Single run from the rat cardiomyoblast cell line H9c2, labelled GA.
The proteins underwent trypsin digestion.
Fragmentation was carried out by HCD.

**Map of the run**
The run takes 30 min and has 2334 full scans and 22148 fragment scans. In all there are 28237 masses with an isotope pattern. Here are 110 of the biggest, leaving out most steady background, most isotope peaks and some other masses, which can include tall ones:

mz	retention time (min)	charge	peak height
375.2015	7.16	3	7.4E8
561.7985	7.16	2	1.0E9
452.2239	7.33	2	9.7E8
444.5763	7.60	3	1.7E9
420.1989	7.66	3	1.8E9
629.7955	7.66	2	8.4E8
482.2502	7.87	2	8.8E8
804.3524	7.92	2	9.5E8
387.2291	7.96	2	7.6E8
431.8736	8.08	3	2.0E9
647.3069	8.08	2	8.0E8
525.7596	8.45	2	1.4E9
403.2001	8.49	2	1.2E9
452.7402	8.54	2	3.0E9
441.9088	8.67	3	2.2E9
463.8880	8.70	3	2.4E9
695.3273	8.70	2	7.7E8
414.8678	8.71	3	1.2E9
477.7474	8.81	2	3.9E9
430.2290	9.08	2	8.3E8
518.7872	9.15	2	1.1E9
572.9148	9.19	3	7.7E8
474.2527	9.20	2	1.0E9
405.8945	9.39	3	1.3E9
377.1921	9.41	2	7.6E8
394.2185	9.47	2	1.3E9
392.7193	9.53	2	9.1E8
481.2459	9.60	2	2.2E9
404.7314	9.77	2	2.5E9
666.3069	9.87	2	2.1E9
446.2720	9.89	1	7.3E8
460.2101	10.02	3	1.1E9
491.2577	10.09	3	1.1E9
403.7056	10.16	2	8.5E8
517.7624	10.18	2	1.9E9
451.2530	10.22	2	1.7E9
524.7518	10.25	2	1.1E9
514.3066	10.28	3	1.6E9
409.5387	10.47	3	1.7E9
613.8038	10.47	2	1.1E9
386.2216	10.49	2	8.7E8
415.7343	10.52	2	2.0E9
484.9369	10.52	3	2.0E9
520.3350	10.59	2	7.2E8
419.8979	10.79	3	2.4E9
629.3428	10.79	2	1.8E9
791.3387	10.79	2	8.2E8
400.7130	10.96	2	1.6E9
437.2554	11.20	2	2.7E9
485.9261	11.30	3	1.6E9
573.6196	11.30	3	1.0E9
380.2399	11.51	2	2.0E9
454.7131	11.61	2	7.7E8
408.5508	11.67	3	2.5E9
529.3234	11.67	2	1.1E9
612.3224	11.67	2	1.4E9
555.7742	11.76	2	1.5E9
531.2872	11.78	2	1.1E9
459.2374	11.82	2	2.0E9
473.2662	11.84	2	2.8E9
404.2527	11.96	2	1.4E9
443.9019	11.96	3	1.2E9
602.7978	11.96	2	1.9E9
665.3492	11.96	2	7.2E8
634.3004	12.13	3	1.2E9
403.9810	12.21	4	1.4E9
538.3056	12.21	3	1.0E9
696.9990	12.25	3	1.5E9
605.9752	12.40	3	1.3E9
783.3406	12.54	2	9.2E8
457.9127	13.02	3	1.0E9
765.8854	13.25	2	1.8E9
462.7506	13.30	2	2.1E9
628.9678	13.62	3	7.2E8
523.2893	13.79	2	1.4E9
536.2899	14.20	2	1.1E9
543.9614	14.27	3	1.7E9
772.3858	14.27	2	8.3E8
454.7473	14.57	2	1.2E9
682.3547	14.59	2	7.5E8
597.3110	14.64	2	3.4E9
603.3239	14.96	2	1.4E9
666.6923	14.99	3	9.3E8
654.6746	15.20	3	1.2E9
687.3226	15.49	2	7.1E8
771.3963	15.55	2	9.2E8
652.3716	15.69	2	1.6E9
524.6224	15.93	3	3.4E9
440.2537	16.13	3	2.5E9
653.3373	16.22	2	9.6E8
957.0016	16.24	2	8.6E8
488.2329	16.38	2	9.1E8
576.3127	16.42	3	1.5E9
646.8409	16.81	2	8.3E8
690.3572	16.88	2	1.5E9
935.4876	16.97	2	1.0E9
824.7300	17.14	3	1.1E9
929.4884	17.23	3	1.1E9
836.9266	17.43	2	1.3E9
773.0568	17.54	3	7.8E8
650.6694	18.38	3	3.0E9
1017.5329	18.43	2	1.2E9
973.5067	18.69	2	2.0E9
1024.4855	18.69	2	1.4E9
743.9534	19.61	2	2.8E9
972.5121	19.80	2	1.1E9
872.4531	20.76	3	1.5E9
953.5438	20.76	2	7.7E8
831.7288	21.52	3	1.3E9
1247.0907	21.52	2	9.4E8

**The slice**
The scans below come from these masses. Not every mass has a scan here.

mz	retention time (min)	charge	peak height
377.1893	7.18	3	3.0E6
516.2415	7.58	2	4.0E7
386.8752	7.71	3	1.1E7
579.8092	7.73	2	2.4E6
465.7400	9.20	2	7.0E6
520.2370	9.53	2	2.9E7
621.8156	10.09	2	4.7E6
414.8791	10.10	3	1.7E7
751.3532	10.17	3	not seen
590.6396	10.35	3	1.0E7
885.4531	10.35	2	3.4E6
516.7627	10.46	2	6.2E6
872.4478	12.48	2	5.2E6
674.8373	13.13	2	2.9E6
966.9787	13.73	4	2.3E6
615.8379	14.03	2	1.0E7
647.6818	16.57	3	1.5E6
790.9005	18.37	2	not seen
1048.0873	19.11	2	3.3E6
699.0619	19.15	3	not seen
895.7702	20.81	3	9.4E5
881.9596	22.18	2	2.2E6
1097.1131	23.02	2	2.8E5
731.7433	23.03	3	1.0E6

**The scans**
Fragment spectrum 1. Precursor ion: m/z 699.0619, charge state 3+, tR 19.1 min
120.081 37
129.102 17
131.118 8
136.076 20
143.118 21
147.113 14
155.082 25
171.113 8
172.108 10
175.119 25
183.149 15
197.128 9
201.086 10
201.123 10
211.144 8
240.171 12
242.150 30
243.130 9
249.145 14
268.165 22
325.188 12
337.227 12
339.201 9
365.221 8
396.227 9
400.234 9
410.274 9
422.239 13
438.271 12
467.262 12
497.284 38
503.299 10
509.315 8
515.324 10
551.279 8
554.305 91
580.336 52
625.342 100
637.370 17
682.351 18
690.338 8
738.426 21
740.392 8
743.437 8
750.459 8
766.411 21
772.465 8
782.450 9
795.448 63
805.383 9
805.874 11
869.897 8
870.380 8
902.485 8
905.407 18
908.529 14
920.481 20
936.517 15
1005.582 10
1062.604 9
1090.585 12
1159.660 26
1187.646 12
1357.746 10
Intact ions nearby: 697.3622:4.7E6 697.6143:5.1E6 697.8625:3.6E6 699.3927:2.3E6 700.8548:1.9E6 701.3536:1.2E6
Likeliest peptide: GLPGIAGALGEPGPLGIAGPPGAR - confident, 99%
Fragment annotation:
- y7, 625.342
- y6, 554.305
- y9, 795.448
- y13^2, 580.336
- y5, 497.284
- int GIA, 242.150
- y13, 1159.660
- y1, 175.119
- int PG, 155.082
- b3, 268.165
- y8, 738.426
- a2, 143.118
- b8, 637.370
- int LP-28, 183.149
- b11, 936.517
- y10, 908.529
- y5^2, 249.145
- int PGPLG, 422.239
- b5, 438.271
- int PGIAGA, 467.262
- b4, 325.188
- b13, 1090.585
- a3, 240.171
- b14, 1187.646
- b16, 1357.746
- y11^2, 503.299
- y11, 1005.582
- y12, 1062.604
- y4, 400.234
- int PGIA, 339.201
- a5, 410.274
- int PGIAG, 396.227
- int PGPL, 365.221
- int LP, 211.144
- b2, 171.113
- b9, 750.459
- b6, 509.315

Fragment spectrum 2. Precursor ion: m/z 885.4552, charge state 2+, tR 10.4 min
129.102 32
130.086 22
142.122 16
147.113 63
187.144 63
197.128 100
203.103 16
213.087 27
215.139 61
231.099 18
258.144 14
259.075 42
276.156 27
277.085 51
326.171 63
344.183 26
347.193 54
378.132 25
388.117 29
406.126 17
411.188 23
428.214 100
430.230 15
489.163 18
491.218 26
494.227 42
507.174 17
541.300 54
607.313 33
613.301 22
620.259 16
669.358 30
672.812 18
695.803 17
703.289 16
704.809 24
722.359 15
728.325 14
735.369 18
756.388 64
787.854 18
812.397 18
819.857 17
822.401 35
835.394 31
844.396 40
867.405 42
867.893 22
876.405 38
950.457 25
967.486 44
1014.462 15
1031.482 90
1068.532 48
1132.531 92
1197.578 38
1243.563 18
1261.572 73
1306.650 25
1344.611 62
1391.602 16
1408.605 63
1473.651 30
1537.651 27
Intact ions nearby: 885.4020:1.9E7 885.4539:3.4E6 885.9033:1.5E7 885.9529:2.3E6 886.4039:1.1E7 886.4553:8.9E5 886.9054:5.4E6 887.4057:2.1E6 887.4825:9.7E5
Likeliest peptide: AALAHSEEIATSQAAATK - possible, 60%
Fragment annotation:
- y1, 147.113
- y1-18, 129.102
- y13, 1306.650
- y1-17, 130.086
- b17^2, 812.397
- y14^2, 722.359

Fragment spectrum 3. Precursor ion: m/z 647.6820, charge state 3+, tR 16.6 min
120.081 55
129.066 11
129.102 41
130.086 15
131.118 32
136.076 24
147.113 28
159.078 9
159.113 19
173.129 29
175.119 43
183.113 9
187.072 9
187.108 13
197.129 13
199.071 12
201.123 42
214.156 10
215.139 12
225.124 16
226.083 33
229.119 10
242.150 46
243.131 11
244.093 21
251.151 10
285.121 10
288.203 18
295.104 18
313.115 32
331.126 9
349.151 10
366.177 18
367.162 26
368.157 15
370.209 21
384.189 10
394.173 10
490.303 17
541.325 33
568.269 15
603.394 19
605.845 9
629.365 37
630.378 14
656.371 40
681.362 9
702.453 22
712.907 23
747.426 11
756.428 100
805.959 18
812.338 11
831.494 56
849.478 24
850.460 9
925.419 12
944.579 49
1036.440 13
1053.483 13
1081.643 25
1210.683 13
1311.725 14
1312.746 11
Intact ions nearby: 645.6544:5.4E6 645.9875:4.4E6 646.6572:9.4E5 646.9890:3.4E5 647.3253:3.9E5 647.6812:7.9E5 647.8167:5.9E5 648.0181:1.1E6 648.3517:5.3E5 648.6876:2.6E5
Likeliest peptide: ENSVSITEHLEVITTLR - confident, 99%
Fragment annotation:
- y13^2, 756.428
- y7, 831.494
- y8, 944.579
- y1, 175.119
- int SI, 201.123
- y11^2, 656.371
- y9^2, 541.325
- b2-18, 226.083
- b3-18, 313.115
- int SI-28, 173.129
- y9, 1081.643
- y15^2, 849.478
- y12^2, 712.907
- y6, 702.453
- b2, 244.093
- int SV-28, 159.113
- y14^2, 805.959
- y2, 288.203
- y4, 490.303
- int TEH, 368.157
- y11, 1311.725
- int SV, 187.108
- int IT-18, 197.129
- y10, 1210.683
- int IT, 215.139
- y13-18^2, 747.426
- int EV, 229.119
- int HL, 251.151
- int SI-18, 183.113
- y10^2, 605.845
- b3, 331.126

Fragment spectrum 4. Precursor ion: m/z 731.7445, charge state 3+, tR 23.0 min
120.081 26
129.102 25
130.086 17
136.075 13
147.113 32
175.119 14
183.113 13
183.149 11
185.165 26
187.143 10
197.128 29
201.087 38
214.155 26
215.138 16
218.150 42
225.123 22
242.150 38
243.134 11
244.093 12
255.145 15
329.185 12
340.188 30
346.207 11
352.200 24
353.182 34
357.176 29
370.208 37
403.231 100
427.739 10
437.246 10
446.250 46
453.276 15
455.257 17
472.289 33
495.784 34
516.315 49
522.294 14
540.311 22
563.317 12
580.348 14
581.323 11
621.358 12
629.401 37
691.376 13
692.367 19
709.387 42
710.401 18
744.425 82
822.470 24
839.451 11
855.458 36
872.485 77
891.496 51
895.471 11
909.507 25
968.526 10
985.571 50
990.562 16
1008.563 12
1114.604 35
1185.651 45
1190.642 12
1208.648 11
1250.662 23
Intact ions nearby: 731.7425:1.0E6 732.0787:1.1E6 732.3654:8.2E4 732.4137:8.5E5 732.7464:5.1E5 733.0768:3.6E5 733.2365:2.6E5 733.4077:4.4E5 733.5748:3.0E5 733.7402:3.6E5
Likeliest peptide: QIQPLELSVAELQDLLGQAK - confident, 99%
Fragment annotation:
- y4, 403.231
- y7, 744.425
- y8, 872.485
- b8-18, 891.496
- y9, 985.571
- y5, 516.315
- y11, 1185.651
- b6, 709.387
- y2, 218.150
- int AE, 201.087
- b2, 242.150
- y6, 629.401
- b3, 370.208
- y8-17, 855.458
- y10, 1114.604
- b3-17, 353.182
- y1, 147.113
- int PLE, 340.188
- int LQD, 357.176
- a2, 214.155
- y1-18, 129.102
- b8, 909.507
- b7, 822.470
- b3-18, 352.200
- b2-17, 225.123
- b6-17, 692.367
- y1-17, 130.086
- int LE-28, 215.138
- b9-18, 990.562
- b5, 580.348
- b6-18, 691.376
- b11-18, 1190.642
- int QD, 244.093
- y3-17, 329.185
- b5-17, 563.317
- b9, 1008.563
- y3, 346.207
- int LE, 243.134
- b11, 1208.648
- y8-18^2, 427.739

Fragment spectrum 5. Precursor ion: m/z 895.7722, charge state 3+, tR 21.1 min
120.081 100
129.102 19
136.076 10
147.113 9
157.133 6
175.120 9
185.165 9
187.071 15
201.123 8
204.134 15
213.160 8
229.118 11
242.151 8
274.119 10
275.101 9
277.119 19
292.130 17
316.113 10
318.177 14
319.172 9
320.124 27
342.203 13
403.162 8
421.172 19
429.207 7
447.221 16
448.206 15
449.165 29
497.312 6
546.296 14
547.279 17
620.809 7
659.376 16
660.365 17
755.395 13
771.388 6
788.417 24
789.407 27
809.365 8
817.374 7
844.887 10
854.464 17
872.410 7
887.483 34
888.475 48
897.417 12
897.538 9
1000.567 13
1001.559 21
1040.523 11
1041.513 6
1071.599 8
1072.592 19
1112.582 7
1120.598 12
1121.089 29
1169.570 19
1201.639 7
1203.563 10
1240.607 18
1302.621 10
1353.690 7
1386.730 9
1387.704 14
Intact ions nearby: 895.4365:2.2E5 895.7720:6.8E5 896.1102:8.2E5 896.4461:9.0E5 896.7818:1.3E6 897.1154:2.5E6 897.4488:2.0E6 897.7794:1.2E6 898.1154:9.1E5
Likeliest peptide: no reliable match

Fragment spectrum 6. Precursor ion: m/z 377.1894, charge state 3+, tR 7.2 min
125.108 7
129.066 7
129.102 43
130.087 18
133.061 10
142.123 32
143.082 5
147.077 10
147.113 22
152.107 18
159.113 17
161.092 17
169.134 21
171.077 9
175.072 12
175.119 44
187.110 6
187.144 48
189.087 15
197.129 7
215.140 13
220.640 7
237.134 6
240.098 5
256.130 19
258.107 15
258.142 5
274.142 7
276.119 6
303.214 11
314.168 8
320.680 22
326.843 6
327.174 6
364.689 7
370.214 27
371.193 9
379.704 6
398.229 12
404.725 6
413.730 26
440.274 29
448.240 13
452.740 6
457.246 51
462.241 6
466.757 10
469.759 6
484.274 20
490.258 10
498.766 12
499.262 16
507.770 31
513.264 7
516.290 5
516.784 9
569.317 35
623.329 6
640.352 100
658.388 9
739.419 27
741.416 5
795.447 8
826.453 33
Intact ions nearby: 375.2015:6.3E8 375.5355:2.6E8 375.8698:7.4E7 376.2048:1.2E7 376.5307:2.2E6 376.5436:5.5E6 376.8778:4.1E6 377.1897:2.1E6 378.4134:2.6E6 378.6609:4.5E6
Likeliest peptide: not identified
A peptide near this m/z would explain some peaks: LTSSVAEHKR/3 at m/z 376.54, with y1 175.119, b2 215.140, y2 303.214, y3 440.274, y4 569.317, y5 640.352, y6 739.419, y7 826.453

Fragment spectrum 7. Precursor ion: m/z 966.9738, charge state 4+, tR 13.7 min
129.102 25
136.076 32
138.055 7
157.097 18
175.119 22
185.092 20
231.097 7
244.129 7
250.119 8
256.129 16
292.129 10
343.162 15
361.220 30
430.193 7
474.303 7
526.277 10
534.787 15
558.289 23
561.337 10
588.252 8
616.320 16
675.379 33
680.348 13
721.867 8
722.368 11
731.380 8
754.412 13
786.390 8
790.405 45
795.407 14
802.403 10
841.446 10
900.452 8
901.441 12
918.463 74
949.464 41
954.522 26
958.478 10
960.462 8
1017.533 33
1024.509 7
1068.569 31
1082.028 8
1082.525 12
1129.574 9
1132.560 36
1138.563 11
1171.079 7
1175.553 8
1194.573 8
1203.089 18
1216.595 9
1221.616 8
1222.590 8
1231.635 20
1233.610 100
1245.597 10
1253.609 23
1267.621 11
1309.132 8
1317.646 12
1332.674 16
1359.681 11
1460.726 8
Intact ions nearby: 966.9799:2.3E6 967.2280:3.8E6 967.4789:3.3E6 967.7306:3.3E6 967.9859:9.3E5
Likeliest peptide: SPASSKPVSINYQTEIDKPSQM[+15.9949]QVTDVQDNSISVR - probable, 90%; SPASSKPVSINYQTEIDKP[+15.9949]SQMQVTDVQDNSISVR - unlikely, 5%
The peaks do not settle the modification site.
Fragment annotation (best match):
- y11, 1233.610
- y8, 918.463
- y7, 790.405
- y10, 1132.560
- y9, 1017.533
- y6, 675.379
- imm(Y), 136.076
- b11, 1068.569
- y3, 361.220
- b10, 954.522
- y22^2, 1253.609
- b6, 558.289
- y1, 175.119
- b2, 185.092
- b12, 1231.635
- a2, 157.097
- b22^2, 1203.089
- b12^2, 616.320
- b3, 256.129
- y12, 1332.674
- b4, 343.162
- b11^2, 534.787
- b13^2, 680.348
- b8, 754.412
- y23^2, 1317.646
- y8-17, 901.441
- y19^2 isotope, 1082.525
- b14-17^2, 722.368
- y20^2, 1138.563
- b13, 1359.681
- b9, 841.446
- b11-17^2, 526.277
- int YQ, 292.129
- y5, 561.337
- b21^2, 1129.574
- b14-18^2, 721.867
- y17^2, 960.462
- y22-64^2, 1221.616
- y23-17^2, 1309.132
- b15-18^2, 786.390
- b22-17^2, 1194.573
- b14, 1460.726
- y19^2, 1082.028
- y8-18, 900.452
- int TE, 231.097
- y4, 474.303
- y18^2, 1024.509
- int DK, 244.129
- b5, 430.193

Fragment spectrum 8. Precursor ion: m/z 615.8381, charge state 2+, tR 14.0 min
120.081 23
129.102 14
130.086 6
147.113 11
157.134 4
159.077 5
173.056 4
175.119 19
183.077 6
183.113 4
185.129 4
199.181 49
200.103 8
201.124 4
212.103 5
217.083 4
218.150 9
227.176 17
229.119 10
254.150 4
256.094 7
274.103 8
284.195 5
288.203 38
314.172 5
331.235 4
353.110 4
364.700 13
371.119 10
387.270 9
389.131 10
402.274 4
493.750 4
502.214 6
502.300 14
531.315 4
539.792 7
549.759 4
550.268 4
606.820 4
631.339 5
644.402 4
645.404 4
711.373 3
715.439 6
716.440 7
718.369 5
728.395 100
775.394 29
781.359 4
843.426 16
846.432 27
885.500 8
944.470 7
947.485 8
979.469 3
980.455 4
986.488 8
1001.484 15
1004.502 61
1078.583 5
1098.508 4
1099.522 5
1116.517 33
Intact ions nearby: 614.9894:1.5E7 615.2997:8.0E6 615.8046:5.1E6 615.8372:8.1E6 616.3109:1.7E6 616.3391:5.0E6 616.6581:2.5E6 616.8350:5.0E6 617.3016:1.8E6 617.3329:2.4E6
Likeliest peptide: LLGTAGTDVDLR - confident, 99%
Fragment annotation:
- y10, 1004.502
- a2, 199.181
- y2, 288.203
- y7, 775.394
- y8, 846.432
- y1, 175.119
- b2, 227.176
- y4, 502.300
- y9, 947.485
- y10-18, 986.488
- int GTD, 274.103
- int GTD-18, 256.094
- y6, 718.369
- b3, 284.195
- y10-18^2, 493.750
- b8-18, 711.373

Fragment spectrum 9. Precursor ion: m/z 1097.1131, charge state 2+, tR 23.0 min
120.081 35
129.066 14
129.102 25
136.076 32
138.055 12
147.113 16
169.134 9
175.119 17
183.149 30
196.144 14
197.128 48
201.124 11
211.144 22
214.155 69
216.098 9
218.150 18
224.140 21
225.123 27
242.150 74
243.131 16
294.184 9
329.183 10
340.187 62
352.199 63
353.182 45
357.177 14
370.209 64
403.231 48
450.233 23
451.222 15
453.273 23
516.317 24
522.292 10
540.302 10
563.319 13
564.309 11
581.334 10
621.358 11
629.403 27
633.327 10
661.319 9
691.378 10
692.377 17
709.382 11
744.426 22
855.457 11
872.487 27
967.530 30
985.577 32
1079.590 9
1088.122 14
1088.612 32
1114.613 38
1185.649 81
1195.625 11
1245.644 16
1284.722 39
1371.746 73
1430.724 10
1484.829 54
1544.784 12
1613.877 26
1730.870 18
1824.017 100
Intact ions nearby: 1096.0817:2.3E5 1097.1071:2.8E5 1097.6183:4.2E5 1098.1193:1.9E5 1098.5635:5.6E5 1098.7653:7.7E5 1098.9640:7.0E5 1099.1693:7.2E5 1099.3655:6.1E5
The same neutral mass as scan 4, at another charge and at about the same time. Shared peaks include scan 4's y4, y5, y6, y7, y8, y9, y10 and y11.
Likeliest peptide: QIQPLELSVAELQDLLGQAK - confident, 99%
Fragment annotation:
- y17, 1824.017
- y11, 1185.649
- b2, 242.150
- y13, 1371.746
- a2, 214.155
- b3, 370.209
- b3-18, 352.199
- int PLE, 340.187
- y14, 1484.829
- y4, 403.231
- b3-17, 353.182
- y12, 1284.722
- y10, 1114.613
- y9, 985.577
- p-17^2, 1088.612
- int PL-28, 183.149
- y18-18^2, 967.530
- y6, 629.403
- y8, 872.487
- b2-17, 225.123
- y15, 1613.877
- y1-18, 129.102
- y5, 516.317
- int PLEL, 453.273
- b4-17, 450.233
- int PL, 211.144
- y7, 744.426
- b2-18, 224.140
- y2, 218.150
- y1, 147.113
- p-18^2, 1088.122
- int LQD, 357.177
- b5-17, 563.319
- y8-17, 855.457
- y2-17, 201.124
- b6, 709.382
- int PLELS, 540.302
- y3-17, 329.183
- b6-18, 691.378

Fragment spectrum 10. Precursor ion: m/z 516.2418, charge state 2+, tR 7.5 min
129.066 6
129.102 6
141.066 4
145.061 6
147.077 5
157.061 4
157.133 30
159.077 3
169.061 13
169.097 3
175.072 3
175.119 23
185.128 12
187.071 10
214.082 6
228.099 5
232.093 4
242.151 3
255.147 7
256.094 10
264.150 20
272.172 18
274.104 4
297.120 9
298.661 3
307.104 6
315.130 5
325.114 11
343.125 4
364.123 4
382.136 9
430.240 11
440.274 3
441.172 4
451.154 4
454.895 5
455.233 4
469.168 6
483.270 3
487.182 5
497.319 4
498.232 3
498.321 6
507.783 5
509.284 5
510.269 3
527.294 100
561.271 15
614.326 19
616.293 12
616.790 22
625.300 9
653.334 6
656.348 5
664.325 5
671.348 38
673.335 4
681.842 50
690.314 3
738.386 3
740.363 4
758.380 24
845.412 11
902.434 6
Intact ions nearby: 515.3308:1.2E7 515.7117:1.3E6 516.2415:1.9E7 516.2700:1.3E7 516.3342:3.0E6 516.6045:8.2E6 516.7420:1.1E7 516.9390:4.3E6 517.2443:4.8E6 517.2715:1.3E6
Likeliest peptide: EGSSGSPGTPR - confident, 99%
Fragment annotation:
- y5, 527.294
- y7, 671.348
- y8, 758.380
- y1, 175.119
- y5^2, 264.150
- y6, 614.326
- y2, 272.172
- b2-18, 169.061
- y9, 845.412
- y4, 430.240
- b2, 187.071
- b3-18, 256.094
- y2-17, 255.147
- y10, 902.434
- int GS, 145.061
- int GSS-18, 214.082
- y7-18, 653.334
- b6-18, 487.182
- int SS-28, 147.077
- y5-18, 509.284
- y8-18, 740.363
- b3, 274.104
- int SS-18, 157.061
- b4-18, 343.125
- int GSS, 232.093
- y5-17, 510.269
- int SS, 175.072
- y6-18^2, 298.661
- a2, 159.077

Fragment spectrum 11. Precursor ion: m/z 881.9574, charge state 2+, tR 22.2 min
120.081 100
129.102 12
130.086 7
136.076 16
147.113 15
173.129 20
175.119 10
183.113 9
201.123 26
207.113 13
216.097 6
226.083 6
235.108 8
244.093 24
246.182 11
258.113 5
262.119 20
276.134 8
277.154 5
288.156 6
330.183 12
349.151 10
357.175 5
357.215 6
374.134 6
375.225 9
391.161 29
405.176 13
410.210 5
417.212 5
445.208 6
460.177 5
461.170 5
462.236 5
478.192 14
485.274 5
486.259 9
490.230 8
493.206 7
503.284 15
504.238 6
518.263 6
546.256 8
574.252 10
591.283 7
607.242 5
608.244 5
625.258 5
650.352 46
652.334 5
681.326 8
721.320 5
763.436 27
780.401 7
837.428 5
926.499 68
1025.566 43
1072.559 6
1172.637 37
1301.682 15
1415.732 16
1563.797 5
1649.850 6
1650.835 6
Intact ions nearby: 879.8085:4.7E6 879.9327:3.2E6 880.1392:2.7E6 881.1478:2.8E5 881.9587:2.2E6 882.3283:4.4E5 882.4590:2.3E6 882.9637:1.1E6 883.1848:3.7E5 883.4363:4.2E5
Likeliest peptide: ISFNEFVYIFQEVK - confident, 99%
Fragment annotation:
- imm(F), 120.081
- y7, 926.499
- y5, 650.352
- y8, 1025.566
- y9, 1172.637
- int FNE, 391.161
- y6, 763.436
- b2, 201.123
- int NE, 244.093
- a2, 173.129
- int FN, 262.119
- y11, 1415.732
- imm(Y), 136.076
- y4, 503.284
- y10, 1301.682
- y1, 147.113
- int SFNE, 478.192
- int SF-28, 207.113
- int FQE, 405.176
- y1-18, 129.102
- b3-18, 330.183
- y2, 246.182
- int SFN, 349.151
- b5-17, 574.252
- y3, 375.225
- y4-17, 486.259
- b2-18, 183.113
- int SF, 235.108
- int NEFV, 490.230
- int FQ, 276.134
- b5, 591.283
- y1-17, 130.086
- int IFQE, 518.263
- y3-18, 357.215
- int NE-18, 226.083
- b4-17, 445.208
- int NE-28, 216.097
- y4-18, 485.274
- int FVY, 410.210
- int YI, 277.154
- b4, 462.236
- b6-17, 721.320
- int QEV, 357.175

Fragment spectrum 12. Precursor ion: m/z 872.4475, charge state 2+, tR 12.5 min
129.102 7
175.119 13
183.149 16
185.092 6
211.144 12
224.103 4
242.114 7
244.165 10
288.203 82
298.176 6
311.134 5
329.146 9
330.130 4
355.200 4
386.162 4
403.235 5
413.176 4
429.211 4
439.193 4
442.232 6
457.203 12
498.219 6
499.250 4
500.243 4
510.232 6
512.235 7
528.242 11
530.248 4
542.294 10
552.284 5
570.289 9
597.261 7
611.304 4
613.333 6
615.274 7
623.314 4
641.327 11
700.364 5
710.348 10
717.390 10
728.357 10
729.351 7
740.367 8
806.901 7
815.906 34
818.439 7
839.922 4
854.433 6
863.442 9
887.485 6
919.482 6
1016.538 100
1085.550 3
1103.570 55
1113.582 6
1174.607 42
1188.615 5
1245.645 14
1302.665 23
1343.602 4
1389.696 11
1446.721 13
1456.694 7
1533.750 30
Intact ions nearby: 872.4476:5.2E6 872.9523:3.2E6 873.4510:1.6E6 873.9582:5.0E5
Likeliest peptide: LPSGSGAASPTTGSAVDIR - confident, 99%
Fragment annotation:
- y10, 1016.538
- y2, 288.203
- y11, 1103.570
- y12, 1174.607
- y18^2, 815.906
- y17, 1533.750
- y14, 1302.665
- a2, 183.149
- y13, 1245.645
- y1, 175.119
- y16, 1446.721
- b2, 211.144
- int PSGSGA, 457.203
- b8, 641.327
- y15, 1389.696
- y7, 717.390
- a7, 542.294
- b9, 728.357
- b9-18, 710.348
- b7, 570.289
- p-18^2, 863.442
- int PSGS, 329.146
- y8, 818.439
- y18-18^2, 806.901
- b17, 1456.694
- int PSG, 242.114
- a8, 613.333
- int PS, 185.092
- b3, 298.176
- b5, 442.232
- y9, 919.482
- y11^2, 552.284
- y7-17, 700.364
- int PSG-18, 224.103
- b4, 355.200
- b6, 499.250
- y11-18, 1085.550

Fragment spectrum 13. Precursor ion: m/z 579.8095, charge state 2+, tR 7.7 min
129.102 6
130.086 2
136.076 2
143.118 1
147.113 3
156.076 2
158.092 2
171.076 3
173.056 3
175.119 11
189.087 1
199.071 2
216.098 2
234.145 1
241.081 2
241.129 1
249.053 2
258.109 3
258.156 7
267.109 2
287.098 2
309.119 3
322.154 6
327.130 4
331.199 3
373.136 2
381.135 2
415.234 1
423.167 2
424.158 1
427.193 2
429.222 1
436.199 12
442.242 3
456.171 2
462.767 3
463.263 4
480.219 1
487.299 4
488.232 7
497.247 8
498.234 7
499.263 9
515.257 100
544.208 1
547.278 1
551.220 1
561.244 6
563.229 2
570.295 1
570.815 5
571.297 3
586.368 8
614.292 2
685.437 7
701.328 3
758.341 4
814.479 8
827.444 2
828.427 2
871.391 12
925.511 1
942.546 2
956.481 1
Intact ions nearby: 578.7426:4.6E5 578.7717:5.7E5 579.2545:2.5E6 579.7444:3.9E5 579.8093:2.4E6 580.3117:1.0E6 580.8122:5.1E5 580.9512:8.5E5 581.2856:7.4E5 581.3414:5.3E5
Likeliest peptide: ESQEVVRPSK - confident, 99%
Fragment annotation:
- y7, 814.479
- y5, 586.368
- y6, 685.437
- y1-18, 129.102
- y4, 487.299
- y8-17^2, 463.263
- b3-18, 327.130
- y1, 147.113
- p-17^2, 571.297
- y3, 331.199
- y8-18^2, 462.767
- b4-18, 456.171
- y8, 942.546
- b7, 828.427
- y1-17, 130.086
- b2-18, 199.071
- a2, 189.087
- y2, 234.145
- y8-17, 925.511

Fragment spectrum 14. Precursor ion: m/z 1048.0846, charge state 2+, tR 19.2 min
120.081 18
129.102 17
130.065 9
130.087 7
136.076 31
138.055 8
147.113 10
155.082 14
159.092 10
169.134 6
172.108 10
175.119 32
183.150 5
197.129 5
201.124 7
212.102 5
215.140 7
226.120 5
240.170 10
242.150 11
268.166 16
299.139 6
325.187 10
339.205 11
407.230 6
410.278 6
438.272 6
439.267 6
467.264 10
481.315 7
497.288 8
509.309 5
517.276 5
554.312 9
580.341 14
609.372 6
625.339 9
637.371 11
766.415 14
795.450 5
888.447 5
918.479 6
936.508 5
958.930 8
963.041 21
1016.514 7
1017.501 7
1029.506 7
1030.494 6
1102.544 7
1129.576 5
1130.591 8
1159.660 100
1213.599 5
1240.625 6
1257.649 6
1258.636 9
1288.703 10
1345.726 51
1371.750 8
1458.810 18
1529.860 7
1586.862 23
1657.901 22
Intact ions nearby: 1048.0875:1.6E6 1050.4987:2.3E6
Same neutral mass as scan 1, in a different charge state and at about the same time. The peaks in common include that scan's b11, y1, y5, y6, y7, y9, y13 and y13^2.
Likeliest peptide: GLPGIAGALGEPGPLGIAGPPGAR - confident, 99%
Fragment annotation:
- y13, 1159.660
- y15, 1345.726
- y1, 175.119
- y18, 1586.862
- y19, 1657.901
- y22^2, 963.041
- y16, 1458.810
- b3, 268.166
- int PG, 155.082
- y13^2, 580.341
- int PGIA, 339.205
- int GIA, 242.150
- b8, 637.371
- int PGIAGA, 467.264
- y14, 1288.703
- a3, 240.170
- b4, 325.187
- y7, 625.339
- y6, 554.312
- y5, 497.288
- y17, 1529.860
- a6, 481.315
- a8, 609.372
- b5, 438.272
- a5, 410.278
- y9, 795.450
- b11, 936.508
- int AGP, 226.120
- b6, 509.309

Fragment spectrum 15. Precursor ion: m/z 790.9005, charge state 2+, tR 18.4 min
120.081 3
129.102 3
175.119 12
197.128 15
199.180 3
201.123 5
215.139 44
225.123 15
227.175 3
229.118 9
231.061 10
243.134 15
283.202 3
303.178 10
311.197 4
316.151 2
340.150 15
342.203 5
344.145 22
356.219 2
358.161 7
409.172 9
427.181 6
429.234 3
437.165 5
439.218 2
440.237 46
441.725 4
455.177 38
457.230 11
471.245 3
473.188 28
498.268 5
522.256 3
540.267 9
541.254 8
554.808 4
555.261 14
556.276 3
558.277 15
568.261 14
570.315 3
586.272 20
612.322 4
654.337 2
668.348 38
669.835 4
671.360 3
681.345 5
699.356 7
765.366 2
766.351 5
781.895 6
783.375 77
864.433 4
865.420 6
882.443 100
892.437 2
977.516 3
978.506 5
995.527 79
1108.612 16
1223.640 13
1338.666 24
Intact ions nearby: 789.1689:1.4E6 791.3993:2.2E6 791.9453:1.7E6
Likeliest peptide: unassigned

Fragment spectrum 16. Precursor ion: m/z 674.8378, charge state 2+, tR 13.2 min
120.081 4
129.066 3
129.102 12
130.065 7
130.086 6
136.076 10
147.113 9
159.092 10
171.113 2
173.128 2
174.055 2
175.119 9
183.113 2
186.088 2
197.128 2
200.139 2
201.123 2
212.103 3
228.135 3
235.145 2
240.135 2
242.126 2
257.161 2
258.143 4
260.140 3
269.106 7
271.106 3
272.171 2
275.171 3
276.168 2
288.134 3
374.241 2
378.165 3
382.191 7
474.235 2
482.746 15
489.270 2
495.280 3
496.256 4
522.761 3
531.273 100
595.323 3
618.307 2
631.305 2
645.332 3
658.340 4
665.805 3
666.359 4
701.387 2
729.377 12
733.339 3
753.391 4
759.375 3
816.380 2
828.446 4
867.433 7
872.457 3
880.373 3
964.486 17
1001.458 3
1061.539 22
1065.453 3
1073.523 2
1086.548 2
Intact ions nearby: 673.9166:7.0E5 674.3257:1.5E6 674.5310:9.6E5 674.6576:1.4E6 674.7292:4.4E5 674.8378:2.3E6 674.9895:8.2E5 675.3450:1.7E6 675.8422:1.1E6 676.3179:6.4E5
Likeliest peptide: WTPPNSAVTGYR - confident, 99%
Fragment annotation:
- y10^2, 531.273
- y10, 1061.539
- y9, 964.486
- y9^2, 482.746
- imm(Y), 136.076
- imm(W), 159.092
- y1, 175.119
- y8, 867.433
- y7, 753.391
- int SAV, 258.143
- y6, 666.359
- y4, 496.256
- y5, 595.323
- a2, 260.140
- b2, 288.134
- int PN, 212.103
- y10-17^2, 522.761
- int VT, 201.123
- int VT-18, 183.113
- int VT-28, 173.128
- int SAV-18, 240.135
- int AV, 171.113
- y9-17^2, 474.235

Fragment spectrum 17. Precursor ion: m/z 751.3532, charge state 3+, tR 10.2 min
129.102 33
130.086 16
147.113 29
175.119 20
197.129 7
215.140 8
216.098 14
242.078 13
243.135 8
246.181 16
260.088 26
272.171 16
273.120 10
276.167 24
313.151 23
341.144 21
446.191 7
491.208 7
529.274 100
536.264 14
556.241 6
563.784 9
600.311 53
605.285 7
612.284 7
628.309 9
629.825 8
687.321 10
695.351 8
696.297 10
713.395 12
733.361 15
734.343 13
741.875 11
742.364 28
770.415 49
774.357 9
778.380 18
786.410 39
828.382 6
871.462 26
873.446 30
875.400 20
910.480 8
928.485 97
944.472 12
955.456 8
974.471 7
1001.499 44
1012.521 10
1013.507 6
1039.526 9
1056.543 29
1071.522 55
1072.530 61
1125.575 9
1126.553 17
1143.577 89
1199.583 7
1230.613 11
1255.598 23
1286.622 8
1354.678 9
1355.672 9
Likeliest peptide: LTM[+15.9949]YGNPATSQPVTSSNHSSR selected as M+1 - probable, 90%
Fragment annotation:
- y10 isotope, 1072.530
- y10, 1071.522
- y8, 875.400
- y1, 175.119
- y15^2, 778.380
- y10^2, 536.264
- y6, 687.321
- y7, 774.357
- b2, 215.140
- y12, 1286.622
- y9, 974.471
- b2-18, 197.129
- y11, 1199.583

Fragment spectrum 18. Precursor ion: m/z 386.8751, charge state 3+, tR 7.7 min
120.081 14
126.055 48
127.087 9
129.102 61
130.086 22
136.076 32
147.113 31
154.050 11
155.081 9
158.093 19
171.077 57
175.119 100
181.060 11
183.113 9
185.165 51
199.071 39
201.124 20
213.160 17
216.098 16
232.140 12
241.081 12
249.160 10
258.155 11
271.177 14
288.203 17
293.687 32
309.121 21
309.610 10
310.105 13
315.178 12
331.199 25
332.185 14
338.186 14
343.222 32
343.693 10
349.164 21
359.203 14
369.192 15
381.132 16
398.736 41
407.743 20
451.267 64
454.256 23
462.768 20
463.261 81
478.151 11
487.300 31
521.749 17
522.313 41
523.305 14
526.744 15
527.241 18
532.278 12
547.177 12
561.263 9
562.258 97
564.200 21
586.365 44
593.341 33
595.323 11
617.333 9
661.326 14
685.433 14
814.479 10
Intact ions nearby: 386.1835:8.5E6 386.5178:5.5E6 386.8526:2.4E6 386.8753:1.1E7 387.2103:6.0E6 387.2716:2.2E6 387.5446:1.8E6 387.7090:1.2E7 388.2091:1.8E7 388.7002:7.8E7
Same neutral mass as scan 13, in a different charge state and at about the same time. The peaks in common include that scan's y1, y3, y4, y5, y6 and y7.
Likeliest peptide: ESQEVVRPSK - confident, 99%
Fragment annotation:
- y8-17^2, 463.261
- y1-18, 129.102
- y5, 586.365
- y7-18^2, 398.736
- b2-18, 199.071
- y5^2, 293.687
- y6^2, 343.222
- y4, 487.300
- y1, 147.113
- y3, 331.199
- y1-17, 130.086
- y8-18^2, 462.768
- y7^2, 407.743
- y6, 685.433
- y7, 814.479

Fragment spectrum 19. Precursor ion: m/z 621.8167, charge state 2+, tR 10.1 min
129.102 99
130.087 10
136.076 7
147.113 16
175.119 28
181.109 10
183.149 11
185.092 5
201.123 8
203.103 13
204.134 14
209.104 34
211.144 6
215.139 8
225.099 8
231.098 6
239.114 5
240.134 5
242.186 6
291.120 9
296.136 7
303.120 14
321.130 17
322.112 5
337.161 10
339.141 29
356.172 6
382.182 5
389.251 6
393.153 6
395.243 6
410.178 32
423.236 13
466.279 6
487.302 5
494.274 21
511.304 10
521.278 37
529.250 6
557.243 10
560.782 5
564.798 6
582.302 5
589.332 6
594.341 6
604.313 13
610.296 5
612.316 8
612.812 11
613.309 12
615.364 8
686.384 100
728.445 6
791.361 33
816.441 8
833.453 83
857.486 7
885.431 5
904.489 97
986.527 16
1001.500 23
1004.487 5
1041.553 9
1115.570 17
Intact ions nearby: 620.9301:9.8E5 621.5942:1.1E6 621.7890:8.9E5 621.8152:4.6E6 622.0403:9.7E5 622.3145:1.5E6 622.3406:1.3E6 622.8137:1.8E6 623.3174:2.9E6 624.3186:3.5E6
Likeliest peptide: NSHAFPAETIR - confident, 99%
Fragment annotation:
- y6, 686.384
- y8, 904.489
- y7, 833.453
- y9^2, 521.278
- int HA, 209.104
- b4, 410.178
- b3, 339.141
- y1, 175.119
- b3-18, 321.130
- int ET-28, 203.103
- p-18^2 isotope, 613.309
- p-18^2, 612.812
- b5, 557.243
- int HA-28, 181.109
- y9, 1041.553
- int SH, 225.099
- int TI, 215.139
- int SHA, 296.136
- b4-17, 393.153
- int ET, 231.098
- y3, 389.251
- a5, 529.250
- int HAF, 356.172
- y5, 589.332
- y10^2, 564.798
- b3-17, 322.112
- a4, 382.182

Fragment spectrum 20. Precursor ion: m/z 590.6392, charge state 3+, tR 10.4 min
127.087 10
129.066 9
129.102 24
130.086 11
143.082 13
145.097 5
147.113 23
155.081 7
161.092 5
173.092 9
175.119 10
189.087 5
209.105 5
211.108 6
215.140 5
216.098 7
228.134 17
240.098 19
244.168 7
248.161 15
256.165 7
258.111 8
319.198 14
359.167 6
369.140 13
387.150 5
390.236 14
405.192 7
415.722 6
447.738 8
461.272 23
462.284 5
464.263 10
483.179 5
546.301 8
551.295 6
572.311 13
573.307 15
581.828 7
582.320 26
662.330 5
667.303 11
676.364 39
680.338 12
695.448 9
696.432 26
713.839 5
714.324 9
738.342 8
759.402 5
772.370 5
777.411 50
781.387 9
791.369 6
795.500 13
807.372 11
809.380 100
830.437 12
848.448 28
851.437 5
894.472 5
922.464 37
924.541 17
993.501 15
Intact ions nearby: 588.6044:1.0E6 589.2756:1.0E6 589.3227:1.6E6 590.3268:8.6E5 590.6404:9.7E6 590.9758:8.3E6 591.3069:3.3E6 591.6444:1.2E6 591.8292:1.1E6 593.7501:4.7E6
Likeliest peptide: AALAHSEEIATSQAAATK - confident, 99%
Fragment annotation:
- b8, 809.380
- y8, 777.411
- y7, 676.364
- b9, 922.464
- y9, 848.448
- y1-18, 129.102
- y1, 147.113
- y5, 461.272
- y2, 248.161
- b10, 993.501
- y4, 390.236
- y3, 319.198
- b2, 143.082
- y9-18, 830.437
- b7, 680.338
- y1-17, 130.086
- b5, 464.263
- a8, 781.387
- int AT, 173.092
- b8^2, 405.192
- int AT-18, 155.081
- int SQ, 216.098
- b3, 256.165
- b6, 551.295
- b8-18, 791.369
- y9-18^2, 415.722
- y14-17^2, 713.839
- int TS, 189.087
- int AT-28, 145.097
- b7-18, 662.330
- int TS-28, 161.092
- int AH, 209.105
- y8-18, 759.402
- a9, 894.472

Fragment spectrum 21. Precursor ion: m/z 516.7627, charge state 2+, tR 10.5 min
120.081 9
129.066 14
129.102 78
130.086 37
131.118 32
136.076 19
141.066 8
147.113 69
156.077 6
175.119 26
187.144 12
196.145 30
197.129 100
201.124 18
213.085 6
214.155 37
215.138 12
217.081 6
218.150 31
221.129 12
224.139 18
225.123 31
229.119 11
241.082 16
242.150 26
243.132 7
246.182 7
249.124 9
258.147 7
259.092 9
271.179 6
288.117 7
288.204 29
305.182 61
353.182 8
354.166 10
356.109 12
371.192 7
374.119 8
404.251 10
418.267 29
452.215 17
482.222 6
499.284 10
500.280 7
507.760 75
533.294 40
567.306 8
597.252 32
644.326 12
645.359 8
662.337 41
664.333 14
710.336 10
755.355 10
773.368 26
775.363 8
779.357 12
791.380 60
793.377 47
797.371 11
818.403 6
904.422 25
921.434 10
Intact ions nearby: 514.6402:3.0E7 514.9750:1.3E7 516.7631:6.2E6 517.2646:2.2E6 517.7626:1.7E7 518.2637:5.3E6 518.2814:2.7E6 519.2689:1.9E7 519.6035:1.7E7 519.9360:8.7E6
Likeliest peptide: QLEEDISAK - confident, 99%
Fragment annotation:
- y1-18, 129.102
- p-18^2, 507.760
- y1, 147.113
- y3, 305.182
- y7, 791.380
- y6, 662.337
- y5, 533.294
- y1-17, 130.086
- a2, 214.155
- b5-18, 597.252
- y2, 218.150
- b2-17, 225.123
- y4, 418.267
- y7-18, 773.368
- b2, 242.150
- y2-17, 201.124
- b2-18, 224.139
- int EE-18, 241.082
- int EED-18, 356.109
- int LE-28, 215.138
- y6-18, 644.326
- int DI, 229.119
- b7-18, 797.371
- b3-17, 354.166
- b6-18, 710.336
- int EE, 259.092
- int EED, 374.119
- b3-18, 353.182
- int LE, 243.132
- y5-18^2, 258.147
- b3, 371.192
- b4-18, 482.222

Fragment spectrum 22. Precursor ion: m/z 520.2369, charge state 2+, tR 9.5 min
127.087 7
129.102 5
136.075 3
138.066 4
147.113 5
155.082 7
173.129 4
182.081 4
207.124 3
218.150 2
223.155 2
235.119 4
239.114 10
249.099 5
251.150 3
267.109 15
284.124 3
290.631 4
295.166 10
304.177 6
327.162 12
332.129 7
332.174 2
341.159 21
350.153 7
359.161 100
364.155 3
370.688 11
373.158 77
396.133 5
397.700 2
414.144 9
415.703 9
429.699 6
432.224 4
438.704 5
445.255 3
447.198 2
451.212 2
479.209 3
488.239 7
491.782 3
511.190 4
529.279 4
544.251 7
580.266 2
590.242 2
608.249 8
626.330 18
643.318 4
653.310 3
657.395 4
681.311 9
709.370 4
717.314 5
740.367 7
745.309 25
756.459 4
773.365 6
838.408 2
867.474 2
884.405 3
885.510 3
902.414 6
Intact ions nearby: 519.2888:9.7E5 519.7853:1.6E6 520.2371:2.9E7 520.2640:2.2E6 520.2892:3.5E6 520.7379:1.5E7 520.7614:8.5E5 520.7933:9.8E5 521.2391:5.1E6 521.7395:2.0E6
Likeliest peptide: unassigned

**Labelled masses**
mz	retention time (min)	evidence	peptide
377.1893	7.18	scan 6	unknown
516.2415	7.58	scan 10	EGSSGSPGTPR
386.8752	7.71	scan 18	ESQEVVRPSK
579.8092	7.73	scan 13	ESQEVVRPSK
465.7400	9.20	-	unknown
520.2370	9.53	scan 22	unknown
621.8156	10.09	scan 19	NSHAFPAETIR
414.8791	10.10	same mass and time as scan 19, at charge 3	NSHAFPAETIR
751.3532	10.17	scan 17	LTM[+15.9949]YGNPATSQPVTSSNHSSR selected as M+1
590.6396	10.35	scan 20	AALAHSEEIATSQAAATK
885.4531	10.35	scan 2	AALAHSEEIATSQAAATK (uncertain)
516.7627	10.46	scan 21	QLEEDISAK
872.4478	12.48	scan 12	LPSGSGAASPTTGSAVDIR
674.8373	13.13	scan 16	WTPPNSAVTGYR
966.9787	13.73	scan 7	SPASSKPVSINYQTEIDKPSQM[+15.9949]QVTDVQDNSISVR (site uncertain)
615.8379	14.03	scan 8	LLGTAGTDVDLR
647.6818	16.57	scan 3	ENSVSITEHLEVITTLR
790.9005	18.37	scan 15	unknown
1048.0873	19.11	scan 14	GLPGIAGALGEPGPLGIAGPPGAR
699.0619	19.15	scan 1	GLPGIAGALGEPGPLGIAGPPGAR
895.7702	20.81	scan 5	unknown
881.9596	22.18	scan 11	ISFNEFVYIFQEVK
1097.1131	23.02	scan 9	QIQPLELSVAELQDLLGQAK
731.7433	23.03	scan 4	QIQPLELSVAELQDLLGQAK